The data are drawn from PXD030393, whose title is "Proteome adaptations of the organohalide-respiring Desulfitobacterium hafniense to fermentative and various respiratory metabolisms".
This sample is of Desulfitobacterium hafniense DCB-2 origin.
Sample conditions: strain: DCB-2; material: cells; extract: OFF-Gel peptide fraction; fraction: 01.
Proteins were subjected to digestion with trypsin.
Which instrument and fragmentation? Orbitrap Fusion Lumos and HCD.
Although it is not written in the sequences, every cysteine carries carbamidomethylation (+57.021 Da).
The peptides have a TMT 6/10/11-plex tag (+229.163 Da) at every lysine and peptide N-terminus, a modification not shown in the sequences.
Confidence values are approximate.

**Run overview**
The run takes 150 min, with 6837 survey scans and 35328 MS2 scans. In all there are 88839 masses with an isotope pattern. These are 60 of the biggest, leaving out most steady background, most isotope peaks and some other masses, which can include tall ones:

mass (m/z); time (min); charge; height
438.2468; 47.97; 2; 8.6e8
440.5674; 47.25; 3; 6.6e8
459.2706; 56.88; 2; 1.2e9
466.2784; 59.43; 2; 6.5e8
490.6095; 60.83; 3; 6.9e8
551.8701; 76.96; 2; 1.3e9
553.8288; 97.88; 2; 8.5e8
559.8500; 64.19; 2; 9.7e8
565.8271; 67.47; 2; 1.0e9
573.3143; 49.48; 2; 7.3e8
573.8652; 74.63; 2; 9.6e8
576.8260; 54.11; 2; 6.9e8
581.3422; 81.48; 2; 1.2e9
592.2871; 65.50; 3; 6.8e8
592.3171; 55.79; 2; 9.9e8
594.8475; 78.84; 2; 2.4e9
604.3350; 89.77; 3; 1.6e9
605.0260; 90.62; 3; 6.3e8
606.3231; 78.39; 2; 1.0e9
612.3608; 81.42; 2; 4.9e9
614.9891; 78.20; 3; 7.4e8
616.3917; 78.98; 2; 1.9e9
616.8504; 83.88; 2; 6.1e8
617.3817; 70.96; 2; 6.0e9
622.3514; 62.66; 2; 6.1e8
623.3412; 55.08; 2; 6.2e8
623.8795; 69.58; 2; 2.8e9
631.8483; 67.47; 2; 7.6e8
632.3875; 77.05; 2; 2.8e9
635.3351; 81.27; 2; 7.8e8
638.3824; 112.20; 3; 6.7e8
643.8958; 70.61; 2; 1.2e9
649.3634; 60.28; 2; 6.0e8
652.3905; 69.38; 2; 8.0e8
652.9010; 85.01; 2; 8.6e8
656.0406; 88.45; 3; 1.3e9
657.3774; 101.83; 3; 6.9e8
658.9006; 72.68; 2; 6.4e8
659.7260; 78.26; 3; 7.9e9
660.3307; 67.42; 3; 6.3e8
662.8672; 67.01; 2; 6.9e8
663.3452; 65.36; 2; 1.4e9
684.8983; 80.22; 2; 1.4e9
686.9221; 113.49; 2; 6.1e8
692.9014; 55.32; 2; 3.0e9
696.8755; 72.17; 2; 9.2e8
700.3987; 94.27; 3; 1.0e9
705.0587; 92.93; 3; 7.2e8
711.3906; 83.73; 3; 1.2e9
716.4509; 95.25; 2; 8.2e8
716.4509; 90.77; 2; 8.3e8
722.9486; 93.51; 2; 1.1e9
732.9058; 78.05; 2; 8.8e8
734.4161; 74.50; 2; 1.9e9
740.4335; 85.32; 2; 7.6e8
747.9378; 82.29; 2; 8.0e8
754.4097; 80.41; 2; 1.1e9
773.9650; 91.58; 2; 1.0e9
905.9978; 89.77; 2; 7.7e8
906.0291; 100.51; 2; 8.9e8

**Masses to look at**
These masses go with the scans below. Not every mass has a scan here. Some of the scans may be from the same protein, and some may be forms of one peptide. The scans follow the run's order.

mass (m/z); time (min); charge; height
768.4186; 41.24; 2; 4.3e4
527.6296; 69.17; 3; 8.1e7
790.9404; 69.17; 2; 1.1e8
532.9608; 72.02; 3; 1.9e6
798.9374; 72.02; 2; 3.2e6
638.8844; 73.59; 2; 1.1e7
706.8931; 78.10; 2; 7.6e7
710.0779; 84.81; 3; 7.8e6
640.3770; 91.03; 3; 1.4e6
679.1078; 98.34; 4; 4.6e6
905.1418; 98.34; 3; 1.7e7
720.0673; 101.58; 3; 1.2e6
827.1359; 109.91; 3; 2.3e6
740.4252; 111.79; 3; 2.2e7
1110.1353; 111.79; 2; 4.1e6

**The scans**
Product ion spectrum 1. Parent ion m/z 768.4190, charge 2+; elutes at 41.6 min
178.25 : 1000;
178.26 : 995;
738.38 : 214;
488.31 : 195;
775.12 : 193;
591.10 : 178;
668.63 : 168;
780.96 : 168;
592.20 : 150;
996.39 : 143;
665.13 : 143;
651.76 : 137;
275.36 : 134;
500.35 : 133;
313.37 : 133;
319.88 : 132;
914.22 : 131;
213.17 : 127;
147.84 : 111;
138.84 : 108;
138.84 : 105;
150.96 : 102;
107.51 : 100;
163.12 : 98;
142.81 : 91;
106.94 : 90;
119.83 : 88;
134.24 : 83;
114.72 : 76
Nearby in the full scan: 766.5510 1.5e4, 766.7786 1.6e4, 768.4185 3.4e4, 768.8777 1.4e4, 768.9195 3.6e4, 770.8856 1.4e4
Fragment annotation: no ion series assigned
Best match: unknown

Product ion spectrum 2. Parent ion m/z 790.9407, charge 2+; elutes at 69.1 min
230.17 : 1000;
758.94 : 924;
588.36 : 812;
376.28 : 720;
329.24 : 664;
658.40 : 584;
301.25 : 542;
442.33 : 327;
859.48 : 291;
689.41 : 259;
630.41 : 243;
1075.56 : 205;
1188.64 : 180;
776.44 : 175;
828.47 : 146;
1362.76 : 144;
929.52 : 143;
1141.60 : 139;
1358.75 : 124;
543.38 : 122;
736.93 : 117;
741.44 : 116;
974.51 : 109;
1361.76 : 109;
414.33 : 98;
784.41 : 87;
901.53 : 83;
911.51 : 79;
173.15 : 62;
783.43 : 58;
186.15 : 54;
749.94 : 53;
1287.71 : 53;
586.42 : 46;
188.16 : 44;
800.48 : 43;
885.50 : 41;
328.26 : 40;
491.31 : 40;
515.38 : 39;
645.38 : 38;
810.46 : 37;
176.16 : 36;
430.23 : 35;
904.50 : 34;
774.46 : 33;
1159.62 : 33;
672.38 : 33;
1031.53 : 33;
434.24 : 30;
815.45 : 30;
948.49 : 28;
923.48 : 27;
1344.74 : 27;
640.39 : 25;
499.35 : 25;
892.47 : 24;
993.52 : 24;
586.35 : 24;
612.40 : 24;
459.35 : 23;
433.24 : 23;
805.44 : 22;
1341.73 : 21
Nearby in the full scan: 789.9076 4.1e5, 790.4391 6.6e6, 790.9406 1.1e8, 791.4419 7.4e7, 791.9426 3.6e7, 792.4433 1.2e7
Fragment annotation: 376.28 y1, 491.31 y2, 588.36 y3, 689.41 y4, 776.44 y5, 923.48 y6, 329.24 b1, 442.33 b2, 543.38 b3, 658.40 b4, 805.44 b5, 892.47 b6, 993.52 b7, 672.38 y4-17, 859.48 y6-64, 974.51 y7-64, 1075.56 y8-64, 1188.64 y9-64, 640.39 b4-18, 741.44 b5-64, 828.47 b6-64, 929.52 b7-64, 1141.60 b9-64, 301.25 a1, 414.33 a2, 515.38 a3, 630.41 a4, 758.94 precursor-64(2+), 230.17 whole tag
Best match: VITDM[+15.9949]STPDK
ID confidence: 99%
Source protein: ABC transporter substrate-binding protein (Dhaf_1947, B8FR72)

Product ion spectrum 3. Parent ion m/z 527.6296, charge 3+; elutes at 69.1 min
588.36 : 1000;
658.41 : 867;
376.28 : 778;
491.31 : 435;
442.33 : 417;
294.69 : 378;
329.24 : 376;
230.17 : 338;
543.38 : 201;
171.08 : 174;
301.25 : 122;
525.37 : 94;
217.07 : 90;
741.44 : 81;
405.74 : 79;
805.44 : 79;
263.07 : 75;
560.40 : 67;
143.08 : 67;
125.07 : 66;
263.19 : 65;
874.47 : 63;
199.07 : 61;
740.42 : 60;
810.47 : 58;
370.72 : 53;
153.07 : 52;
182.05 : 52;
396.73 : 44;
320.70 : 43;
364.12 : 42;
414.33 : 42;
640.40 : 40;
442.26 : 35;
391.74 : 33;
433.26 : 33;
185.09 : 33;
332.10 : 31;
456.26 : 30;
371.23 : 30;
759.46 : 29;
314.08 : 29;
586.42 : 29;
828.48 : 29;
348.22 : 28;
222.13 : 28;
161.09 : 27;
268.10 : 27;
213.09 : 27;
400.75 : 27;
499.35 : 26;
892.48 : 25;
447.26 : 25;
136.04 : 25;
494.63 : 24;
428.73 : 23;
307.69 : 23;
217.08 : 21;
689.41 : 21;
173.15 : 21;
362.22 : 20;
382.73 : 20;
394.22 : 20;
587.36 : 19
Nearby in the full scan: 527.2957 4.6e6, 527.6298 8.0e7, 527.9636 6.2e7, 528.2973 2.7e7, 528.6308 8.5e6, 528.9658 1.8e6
Same neutral mass as scan 2, in a different charge state and at about the same time. The peaks in common include that scan's b3, b4, b5, b6, y1, y2, y3 and y4.
Fragment annotation: 376.28 y1, 491.31 y2, 588.36 y3, 294.69 y3(2+), 689.41 y4, 329.24 b1, 442.33 b2, 543.38 b3, 658.41 b4, 805.44 b5, 892.48 b6, 525.37 b3-18, 640.40 b4-18, 741.44 b5-64, 828.48 b6-64, 874.47 b6-18, 301.25 a1, 414.33 a2, 185.09 int PD-28, 199.07 int TD-18, 213.09 int PD, 217.08 int TD, 263.07 int DM[+15.9949], 364.12 int TDM[+15.9949], 230.17 whole tag
Best match: VITDM[+15.9949]STPDK
ID confidence: 99%
Source protein: ABC transporter substrate-binding protein (Dhaf_1947, B8FR72)

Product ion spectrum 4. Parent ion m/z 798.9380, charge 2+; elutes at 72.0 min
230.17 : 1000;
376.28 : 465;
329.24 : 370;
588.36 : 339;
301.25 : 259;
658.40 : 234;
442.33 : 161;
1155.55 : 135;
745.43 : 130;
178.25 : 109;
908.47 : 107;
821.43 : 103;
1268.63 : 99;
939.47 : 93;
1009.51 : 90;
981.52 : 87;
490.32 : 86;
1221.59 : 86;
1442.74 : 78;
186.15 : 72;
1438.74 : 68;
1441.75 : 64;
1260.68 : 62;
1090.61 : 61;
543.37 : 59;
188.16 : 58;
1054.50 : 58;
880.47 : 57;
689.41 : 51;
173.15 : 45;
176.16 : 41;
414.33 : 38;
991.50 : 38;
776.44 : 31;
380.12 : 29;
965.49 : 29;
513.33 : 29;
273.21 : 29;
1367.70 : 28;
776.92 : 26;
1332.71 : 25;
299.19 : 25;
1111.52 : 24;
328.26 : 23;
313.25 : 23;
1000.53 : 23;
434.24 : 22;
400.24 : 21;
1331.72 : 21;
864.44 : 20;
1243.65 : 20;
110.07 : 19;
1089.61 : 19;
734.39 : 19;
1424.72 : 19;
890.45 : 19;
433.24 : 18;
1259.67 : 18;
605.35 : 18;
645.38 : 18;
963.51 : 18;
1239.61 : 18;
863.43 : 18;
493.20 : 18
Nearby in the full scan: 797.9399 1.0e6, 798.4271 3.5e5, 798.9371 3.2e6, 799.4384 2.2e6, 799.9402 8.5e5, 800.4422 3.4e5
Compared with scan 3, this peptide measures about 15.99 Da heavier. Shared peaks include scan 3's b1, b2, b3, b4, y1, y3 and y4. Moved by the same mass: that scan's b5 to 821.43, b6 to 908.47.
Fragment annotation: 376.28 y1, 588.36 y3, 689.41 y4, 776.44 y5, 939.47 y6, 1054.50 y7, 1155.55 y8, 1268.63 y9, 329.24 b1, 442.33 b2, 543.37 b3, 658.40 b4, 821.43 b5, 908.47 b6, 1009.51 b7, 1221.59 b9, 890.45 b6-18, 991.50 b7-18, 301.25 a1, 414.33 a2, 880.47 a6, 981.52 a7, 380.12 int TDM[+31.9898], 493.20 int ITDM[+31.9898], 230.17 whole tag
Best match: VITDM[+31.9898]STPDK
ID confidence: 90%
Source protein: ABC transporter substrate-binding protein (Dhaf_1947, B8FR72)

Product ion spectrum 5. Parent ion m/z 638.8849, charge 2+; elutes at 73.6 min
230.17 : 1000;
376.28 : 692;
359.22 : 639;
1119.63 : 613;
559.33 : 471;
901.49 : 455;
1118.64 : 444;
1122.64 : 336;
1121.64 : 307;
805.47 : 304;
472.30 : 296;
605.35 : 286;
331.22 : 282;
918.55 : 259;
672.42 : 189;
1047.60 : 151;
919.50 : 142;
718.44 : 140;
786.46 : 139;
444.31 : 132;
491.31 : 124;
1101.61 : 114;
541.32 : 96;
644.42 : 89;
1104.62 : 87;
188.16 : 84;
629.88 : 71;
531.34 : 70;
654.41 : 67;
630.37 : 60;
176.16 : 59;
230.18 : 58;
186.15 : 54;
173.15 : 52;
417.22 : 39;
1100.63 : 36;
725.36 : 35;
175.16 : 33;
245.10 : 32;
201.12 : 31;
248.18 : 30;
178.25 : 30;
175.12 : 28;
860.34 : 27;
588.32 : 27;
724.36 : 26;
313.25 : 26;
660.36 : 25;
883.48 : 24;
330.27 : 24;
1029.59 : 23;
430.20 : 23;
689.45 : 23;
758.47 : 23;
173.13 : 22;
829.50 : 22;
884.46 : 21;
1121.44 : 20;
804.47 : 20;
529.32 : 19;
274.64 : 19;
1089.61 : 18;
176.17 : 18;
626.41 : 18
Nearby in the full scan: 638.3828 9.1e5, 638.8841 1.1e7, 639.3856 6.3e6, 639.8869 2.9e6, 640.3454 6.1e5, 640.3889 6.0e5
Fragment annotation: 376.28 y1, 491.31 y2, 605.35 y3, 718.44 y4, 805.47 y5, 918.55 y6, 359.22 b1, 472.30 b2, 559.33 b3, 672.42 b4, 786.46 b5, 901.49 b6, 588.32 y3-17, 541.32 b3-18, 654.41 b4-18, 883.48 b6-18, 884.46 b6-17, 331.22 a1, 444.31 a2, 531.34 a3, 644.42 a4, 758.47 a5, 629.88 precursor-18(2+), 630.37 precursor-17(2+), 173.13 int LS-28, 201.12 int LS, 430.20 int SIND, 230.17 whole tag
Best match: ELSINDK
ID confidence: 99%
Source protein: S-adenosylmethionine decarboxylase proenzyme (speD, B8G177)

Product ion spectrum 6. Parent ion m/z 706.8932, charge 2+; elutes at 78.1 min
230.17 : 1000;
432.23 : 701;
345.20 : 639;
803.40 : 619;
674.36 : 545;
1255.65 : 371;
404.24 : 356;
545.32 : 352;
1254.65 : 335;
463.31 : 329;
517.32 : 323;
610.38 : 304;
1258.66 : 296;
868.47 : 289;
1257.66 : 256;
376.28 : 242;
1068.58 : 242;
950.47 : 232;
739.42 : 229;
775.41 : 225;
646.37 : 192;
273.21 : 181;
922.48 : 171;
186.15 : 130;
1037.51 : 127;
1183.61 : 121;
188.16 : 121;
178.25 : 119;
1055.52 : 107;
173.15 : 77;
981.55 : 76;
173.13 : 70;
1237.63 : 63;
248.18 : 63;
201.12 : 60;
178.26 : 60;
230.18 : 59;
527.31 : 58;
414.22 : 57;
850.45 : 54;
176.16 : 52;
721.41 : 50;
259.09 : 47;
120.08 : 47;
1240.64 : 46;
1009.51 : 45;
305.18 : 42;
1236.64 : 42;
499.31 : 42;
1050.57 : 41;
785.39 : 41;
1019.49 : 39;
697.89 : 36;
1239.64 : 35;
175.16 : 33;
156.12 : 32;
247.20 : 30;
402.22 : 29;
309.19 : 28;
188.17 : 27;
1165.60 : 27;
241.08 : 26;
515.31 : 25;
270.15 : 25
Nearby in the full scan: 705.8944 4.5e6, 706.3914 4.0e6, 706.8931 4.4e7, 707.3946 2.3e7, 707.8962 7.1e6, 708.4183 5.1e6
Fragment annotation: 376.28 y1, 463.31 y2, 610.38 y3, 739.42 y4, 868.47 y5, 981.55 y6, 1068.58 y7, 345.20 b1, 432.23 b2, 545.32 b3, 674.36 b4, 803.40 b5, 950.47 b6, 1037.51 b7, 721.41 y4-18, 850.45 y5-18, 1050.57 y7-18, 414.22 b2-18, 527.31 b3-18, 785.39 b5-18, 1019.49 b7-18, 404.24 a2, 517.32 a3, 646.37 a4, 775.41 a5, 922.48 a6, 1009.51 a7, 697.89 precursor-18(2+), 173.13 int SI-28, 201.12 int SI, 241.08 int EE-18, 259.09 int EE, 120.08 immonium F, 230.17 whole tag
Best match: DSIEEFSK
ID confidence: 99%
Source protein: GatB/YqeY domain-containing protein (Dhaf_4291, B8FUM6)

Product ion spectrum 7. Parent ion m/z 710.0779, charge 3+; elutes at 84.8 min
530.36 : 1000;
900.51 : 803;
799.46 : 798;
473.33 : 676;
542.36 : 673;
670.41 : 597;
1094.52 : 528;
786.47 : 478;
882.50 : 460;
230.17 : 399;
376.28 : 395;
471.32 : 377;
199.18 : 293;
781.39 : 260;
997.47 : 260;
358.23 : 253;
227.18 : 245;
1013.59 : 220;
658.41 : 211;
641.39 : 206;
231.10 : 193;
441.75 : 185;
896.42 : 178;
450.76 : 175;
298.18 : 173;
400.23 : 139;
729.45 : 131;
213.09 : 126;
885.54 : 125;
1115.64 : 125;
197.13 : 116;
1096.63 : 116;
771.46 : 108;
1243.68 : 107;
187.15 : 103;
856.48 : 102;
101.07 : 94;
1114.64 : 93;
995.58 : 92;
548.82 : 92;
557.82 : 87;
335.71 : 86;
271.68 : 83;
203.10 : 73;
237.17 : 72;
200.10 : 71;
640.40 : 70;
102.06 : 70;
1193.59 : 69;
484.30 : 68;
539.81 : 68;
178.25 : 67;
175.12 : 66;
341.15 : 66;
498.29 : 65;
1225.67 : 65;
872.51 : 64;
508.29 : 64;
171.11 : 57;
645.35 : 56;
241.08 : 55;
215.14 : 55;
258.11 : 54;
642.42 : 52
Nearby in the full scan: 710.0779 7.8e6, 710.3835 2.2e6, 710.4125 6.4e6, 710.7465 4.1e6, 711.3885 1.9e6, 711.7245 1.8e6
Fragment annotation: 376.28 y1, 473.33 y2, 237.17 y2(2+), 530.36 y3, 658.41 y4, 729.45 y5, 786.47 y6, 885.54 y7, 1115.64 y9, 358.23 b1, 471.32 b2, 542.36 b3, 670.41 b4, 799.46 b5, 900.51 b6, 1013.59 b7, 1114.64 b8, 1243.68 b9, 640.40 y4-18, 641.39 y4-17, 882.50 b6-18, 995.58 b7-18, 1096.63 b8-18, 1225.67 b9-18, 642.42 a4, 771.46 a5, 872.51 a6, 187.15 int TI-28, 197.13 int TI-18, 200.10 int AQ, 203.10 int ET-28, 213.09 int ET-18, 215.14 int TI, 231.10 int ET, 258.11 int QE, 101.07 immonium Q, 102.06 immonium E, 230.17 whole tag
Best match: QLAQETITEVGAQGPK
ID confidence: 99%
Source protein: GatB/YqeY domain-containing protein (Dhaf_4291, B8FUM6)

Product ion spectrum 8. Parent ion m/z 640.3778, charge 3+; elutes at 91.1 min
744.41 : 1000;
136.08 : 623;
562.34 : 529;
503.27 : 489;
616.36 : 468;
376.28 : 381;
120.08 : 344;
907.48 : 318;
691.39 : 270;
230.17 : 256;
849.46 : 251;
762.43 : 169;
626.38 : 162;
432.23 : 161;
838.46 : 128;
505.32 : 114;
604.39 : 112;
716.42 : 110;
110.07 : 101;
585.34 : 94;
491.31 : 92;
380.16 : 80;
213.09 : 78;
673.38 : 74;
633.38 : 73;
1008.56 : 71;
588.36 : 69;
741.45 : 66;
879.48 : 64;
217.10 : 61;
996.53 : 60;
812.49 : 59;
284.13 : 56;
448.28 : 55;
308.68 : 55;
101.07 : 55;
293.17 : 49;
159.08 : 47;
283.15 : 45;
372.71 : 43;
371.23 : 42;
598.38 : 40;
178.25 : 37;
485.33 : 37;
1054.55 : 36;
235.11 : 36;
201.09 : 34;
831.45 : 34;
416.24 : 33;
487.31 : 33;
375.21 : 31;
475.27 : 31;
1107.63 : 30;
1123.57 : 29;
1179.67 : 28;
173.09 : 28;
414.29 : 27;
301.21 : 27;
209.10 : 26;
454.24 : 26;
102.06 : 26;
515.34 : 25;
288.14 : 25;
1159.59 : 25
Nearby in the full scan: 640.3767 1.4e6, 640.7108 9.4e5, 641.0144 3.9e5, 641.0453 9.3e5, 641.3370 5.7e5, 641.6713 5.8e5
Fragment annotation: 376.28 y1, 491.31 y2, 604.39 y3, 741.45 y4, 371.23 y4(2+), 812.49 y5, 416.24 b2, 626.38 b4, 838.46 b6, 1008.56 b8, 1107.63 b9, 1179.67 y9-17, 598.38 a4, 102.06 immonium E, 110.07 immonium H, 230.17 whole tag
Best match: EGPLPDAVVAHLDK
ID confidence: 99%
Source protein: S-adenosylmethionine decarboxylase proenzyme (speD, B8G177)

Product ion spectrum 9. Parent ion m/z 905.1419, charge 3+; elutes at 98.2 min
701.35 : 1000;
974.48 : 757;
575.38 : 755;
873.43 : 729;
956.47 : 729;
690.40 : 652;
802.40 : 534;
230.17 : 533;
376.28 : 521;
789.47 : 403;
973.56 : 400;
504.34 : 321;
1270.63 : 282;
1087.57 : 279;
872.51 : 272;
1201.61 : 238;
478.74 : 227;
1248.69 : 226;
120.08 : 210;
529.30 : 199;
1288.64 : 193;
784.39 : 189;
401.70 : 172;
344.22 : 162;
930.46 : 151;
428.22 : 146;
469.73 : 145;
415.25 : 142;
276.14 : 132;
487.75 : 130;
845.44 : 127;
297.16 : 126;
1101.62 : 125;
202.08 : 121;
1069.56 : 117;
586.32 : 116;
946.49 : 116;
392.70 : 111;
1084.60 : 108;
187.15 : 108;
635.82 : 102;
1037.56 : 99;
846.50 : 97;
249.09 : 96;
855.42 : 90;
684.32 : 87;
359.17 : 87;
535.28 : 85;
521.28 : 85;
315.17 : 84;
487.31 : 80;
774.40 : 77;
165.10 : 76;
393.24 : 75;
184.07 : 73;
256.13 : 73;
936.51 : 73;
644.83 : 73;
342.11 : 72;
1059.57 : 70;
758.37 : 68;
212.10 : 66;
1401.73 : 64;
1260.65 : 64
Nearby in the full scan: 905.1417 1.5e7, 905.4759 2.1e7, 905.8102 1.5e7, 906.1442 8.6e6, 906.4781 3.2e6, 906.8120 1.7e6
Fragment annotation: 376.28 y1, 504.34 y2, 575.38 y3, 690.40 y4, 789.47 y5, 936.51 y6, 1037.56 y7, 344.22 b1, 415.25 b2, 529.30 b3, 586.32 b4, 701.35 b5, 802.40 b6, 873.43 b7, 974.48 b8, 1087.57 b9, 1201.61 b10, 1288.64 b11, 1401.73 b12, 487.31 y2-17, 872.51 y6-64, 973.56 y7-64, 1101.62 y8-64, 1248.69 y9-64, 684.32 b5-17, 784.39 b6-18, 855.42 b7-18, 956.47 b8-18, 1069.56 b9-18, 1270.63 b11-18, 774.40 a6, 845.44 a7, 946.49 a8, 1059.57 a9, 1260.65 a11, 184.07 int NS-18, 202.08 int NS, 249.09 int TM[+15.9949], 276.14 int FQ, 297.16 int LNS-18, 315.17 int LNS, 120.08 immonium F, 230.17 whole tag
Best match: NANGDTATLNSIFQTM[+15.9949]VDAQK
ID confidence: 99%
Source protein: ABC transporter substrate-binding protein (Dhaf_1947, B8FR72)

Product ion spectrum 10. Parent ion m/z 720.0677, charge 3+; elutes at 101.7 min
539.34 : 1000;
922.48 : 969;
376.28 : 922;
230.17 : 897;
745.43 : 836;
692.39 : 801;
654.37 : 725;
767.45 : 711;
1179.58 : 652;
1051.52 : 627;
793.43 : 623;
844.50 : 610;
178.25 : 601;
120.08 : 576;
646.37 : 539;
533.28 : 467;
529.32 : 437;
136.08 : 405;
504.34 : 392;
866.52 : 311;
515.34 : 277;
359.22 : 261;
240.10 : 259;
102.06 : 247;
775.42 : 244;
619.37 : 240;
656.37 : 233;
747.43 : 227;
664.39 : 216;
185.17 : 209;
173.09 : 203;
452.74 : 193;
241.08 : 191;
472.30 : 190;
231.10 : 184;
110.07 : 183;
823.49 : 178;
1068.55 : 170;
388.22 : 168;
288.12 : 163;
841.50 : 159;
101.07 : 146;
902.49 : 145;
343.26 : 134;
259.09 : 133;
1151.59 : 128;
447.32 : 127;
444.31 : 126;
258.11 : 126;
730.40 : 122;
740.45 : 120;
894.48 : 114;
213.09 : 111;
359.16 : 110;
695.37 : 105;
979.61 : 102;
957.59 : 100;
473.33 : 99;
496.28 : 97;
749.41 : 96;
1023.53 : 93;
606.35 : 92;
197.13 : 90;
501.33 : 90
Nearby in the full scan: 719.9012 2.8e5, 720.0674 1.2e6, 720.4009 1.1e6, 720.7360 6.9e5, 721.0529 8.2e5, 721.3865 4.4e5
Fragment annotation: 376.28 y1, 539.34 y2, 654.37 y3, 767.45 y4, 866.52 y5, 979.61 y6, 359.22 b1, 472.30 b2, 529.32 b3, 692.39 b4, 793.43 b5, 922.48 b6, 1051.52 b7, 1179.58 b8, 775.42 b5-18, 444.31 a2, 501.33 a3, 664.39 a4, 894.48 a6, 1023.53 a7, 1151.59 a8, 213.09 int TE-18, 231.10 int TE, 240.10 int EQ-18, 241.08 int EE-18, 258.11 int EQ, 259.09 int EE, 101.07 immonium Q, 102.06 immonium E, 136.08 immonium Y, 230.17 whole tag
Best match: ELGYTEEQLVIDYK
ID confidence: 99%
Source protein: ABC transporter substrate-binding protein (Dhaf_1947, B8FR72)

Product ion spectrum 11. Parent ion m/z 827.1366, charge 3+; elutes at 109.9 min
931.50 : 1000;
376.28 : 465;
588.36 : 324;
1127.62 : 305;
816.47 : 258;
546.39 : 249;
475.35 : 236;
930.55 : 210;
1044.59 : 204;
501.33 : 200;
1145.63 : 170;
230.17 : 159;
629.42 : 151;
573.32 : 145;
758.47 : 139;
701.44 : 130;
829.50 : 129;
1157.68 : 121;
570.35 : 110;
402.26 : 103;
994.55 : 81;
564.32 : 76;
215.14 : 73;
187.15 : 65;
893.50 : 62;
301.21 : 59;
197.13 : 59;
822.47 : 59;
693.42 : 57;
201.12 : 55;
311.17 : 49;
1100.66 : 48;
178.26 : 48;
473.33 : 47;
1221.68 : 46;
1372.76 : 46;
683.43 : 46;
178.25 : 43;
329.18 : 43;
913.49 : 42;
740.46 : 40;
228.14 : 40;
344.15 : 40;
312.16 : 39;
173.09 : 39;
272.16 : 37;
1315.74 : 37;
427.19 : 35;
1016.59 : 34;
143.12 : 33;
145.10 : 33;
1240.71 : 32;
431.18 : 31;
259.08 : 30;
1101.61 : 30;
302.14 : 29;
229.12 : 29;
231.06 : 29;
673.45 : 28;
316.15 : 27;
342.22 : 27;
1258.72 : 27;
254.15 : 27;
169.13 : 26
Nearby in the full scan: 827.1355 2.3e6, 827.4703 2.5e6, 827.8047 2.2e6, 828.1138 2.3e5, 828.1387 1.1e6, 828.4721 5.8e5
Fragment annotation: 376.28 y1, 475.35 y2, 546.39 y3, 693.42 y4, 822.47 y5, 893.50 y6, 994.55 y7, 1221.68 y10, 301.21 b1, 402.26 b2, 501.33 b3, 588.36 b4, 701.44 b5, 816.47 b6, 931.50 b7, 1044.59 b8, 1145.63 b9, 1258.72 b10, 1315.74 b11, 1372.76 b12, 629.42 y4-64, 758.47 y5-64, 829.50 y6-64, 930.55 y7-64, 1100.66 y9-64, 1157.68 y10-64, 570.35 b4-18, 683.43 b5-18, 913.49 b7-18, 1127.62 b9-18, 1240.71 b10-18, 473.33 a3, 673.45 a5, 1016.59 a8, 145.10 int TA-28, 173.09 int TA, 187.15 int IT-28, 197.13 int IT-18, 201.12 int TV, 215.14 int IT, 228.14 int IGG, 229.12 int ID, 231.06 int DD, 254.15 int TIG-18, 272.16 int TIG, 302.14 int TAE, 316.15 int SID, 329.18 int TIGG, 344.15 int IDD, 431.18 int SIDD, 230.17 whole tag
Best match: ATVSIDDITIGGITAEM[+15.9949]AVK
ID confidence: 99%
Source protein: ABC transporter substrate-binding protein (Dhaf_1947, B8FR72)

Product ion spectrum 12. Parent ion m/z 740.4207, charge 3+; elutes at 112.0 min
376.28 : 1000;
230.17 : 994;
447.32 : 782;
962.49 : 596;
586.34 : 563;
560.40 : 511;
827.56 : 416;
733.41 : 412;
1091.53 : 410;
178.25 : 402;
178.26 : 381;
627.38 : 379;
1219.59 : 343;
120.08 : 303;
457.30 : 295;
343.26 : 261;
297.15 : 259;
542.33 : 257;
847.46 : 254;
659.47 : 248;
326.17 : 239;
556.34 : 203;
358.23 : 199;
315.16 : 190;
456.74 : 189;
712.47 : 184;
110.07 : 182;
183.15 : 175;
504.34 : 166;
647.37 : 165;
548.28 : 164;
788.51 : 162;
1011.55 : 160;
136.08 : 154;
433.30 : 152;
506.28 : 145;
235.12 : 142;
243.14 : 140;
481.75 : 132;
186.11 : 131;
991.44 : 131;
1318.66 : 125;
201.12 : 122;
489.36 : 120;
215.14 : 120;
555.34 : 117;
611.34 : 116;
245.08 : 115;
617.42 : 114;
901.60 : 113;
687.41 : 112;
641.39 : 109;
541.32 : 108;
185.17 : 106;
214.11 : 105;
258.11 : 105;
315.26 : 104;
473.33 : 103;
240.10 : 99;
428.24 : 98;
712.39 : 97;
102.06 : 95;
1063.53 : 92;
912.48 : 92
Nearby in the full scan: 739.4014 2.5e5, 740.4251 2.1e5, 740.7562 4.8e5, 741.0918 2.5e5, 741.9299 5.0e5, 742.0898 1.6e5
Fragment annotation: 376.28 y1, 447.32 y2, 560.40 y3, 659.47 y4, 788.51 y5, 901.60 y6, 358.23 b1, 457.30 b2, 586.34 b3, 733.41 b4, 847.46 b5, 962.49 b6, 1091.53 b7, 1219.59 b8, 1318.66 b9, 1063.53 a7, 215.14 int IE-28, 240.10 int EQ-18, 243.14 int IE, 245.08 int DE, 258.11 int EQ, 102.06 immonium E, 120.08 immonium F, 230.17 whole tag
Best match: QVEFNDEQVIEVLAK
ID confidence: 99%
Source protein: GatB/YqeY domain-containing protein (Dhaf_4291, B8FUM6)

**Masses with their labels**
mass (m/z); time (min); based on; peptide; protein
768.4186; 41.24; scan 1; not assigned; -
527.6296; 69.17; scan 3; VITDM[+15.9949]STPDK; ABC transporter substrate-binding protein (B8FR72)
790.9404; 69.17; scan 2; VITDM[+15.9949]STPDK; ABC transporter substrate-binding protein (B8FR72)
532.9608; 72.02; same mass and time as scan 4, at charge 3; VITDM[+31.9898]STPDK; ABC transporter substrate-binding protein (B8FR72)
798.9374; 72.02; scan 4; VITDM[+31.9898]STPDK; ABC transporter substrate-binding protein (B8FR72)
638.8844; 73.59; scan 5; ELSINDK; speD
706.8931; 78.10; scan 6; DSIEEFSK; GatB/YqeY domain-containing protein (B8FUM6)
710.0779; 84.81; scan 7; QLAQETITEVGAQGPK; GatB/YqeY domain-containing protein (B8FUM6)
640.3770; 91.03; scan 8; EGPLPDAVVAHLDK; speD
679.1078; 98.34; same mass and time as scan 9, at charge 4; NANGDTATLNSIFQTM[+15.9949]VDAQK; ABC transporter substrate-binding protein (B8FR72)
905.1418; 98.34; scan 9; NANGDTATLNSIFQTM[+15.9949]VDAQK; ABC transporter substrate-binding protein (B8FR72)
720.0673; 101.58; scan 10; ELGYTEEQLVIDYK; ABC transporter substrate-binding protein (B8FR72)
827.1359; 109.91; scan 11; ATVSIDDITIGGITAEM[+15.9949]AVK; ABC transporter substrate-binding protein (B8FR72)
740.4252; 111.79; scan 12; QVEFNDEQVIEVLAK; GatB/YqeY domain-containing protein (B8FUM6)
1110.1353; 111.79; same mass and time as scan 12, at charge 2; QVEFNDEQVIEVLAK; GatB/YqeY domain-containing protein (B8FUM6)

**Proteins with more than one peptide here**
- Scans 2, 3, 4, 9, 10 and 11: 4 peptides of ABC transporter substrate-binding protein (Dhaf_1947, B8FR72). These scans cover residues 61-95, 131-140 and 262-281 of its 327 residues.
- Scans 5 and 8: 2 peptides of S-adenosylmethionine decarboxylase proenzyme (speD, B8G177). These scans cover residues 110-123 and 247-253 of its 276 residues.
- Scans 6, 7 and 12: 3 peptides of GatB/YqeY domain-containing protein (Dhaf_4291, B8FUM6). These scans cover residues 43-57, 64-71 and 103-118 of its 150 residues.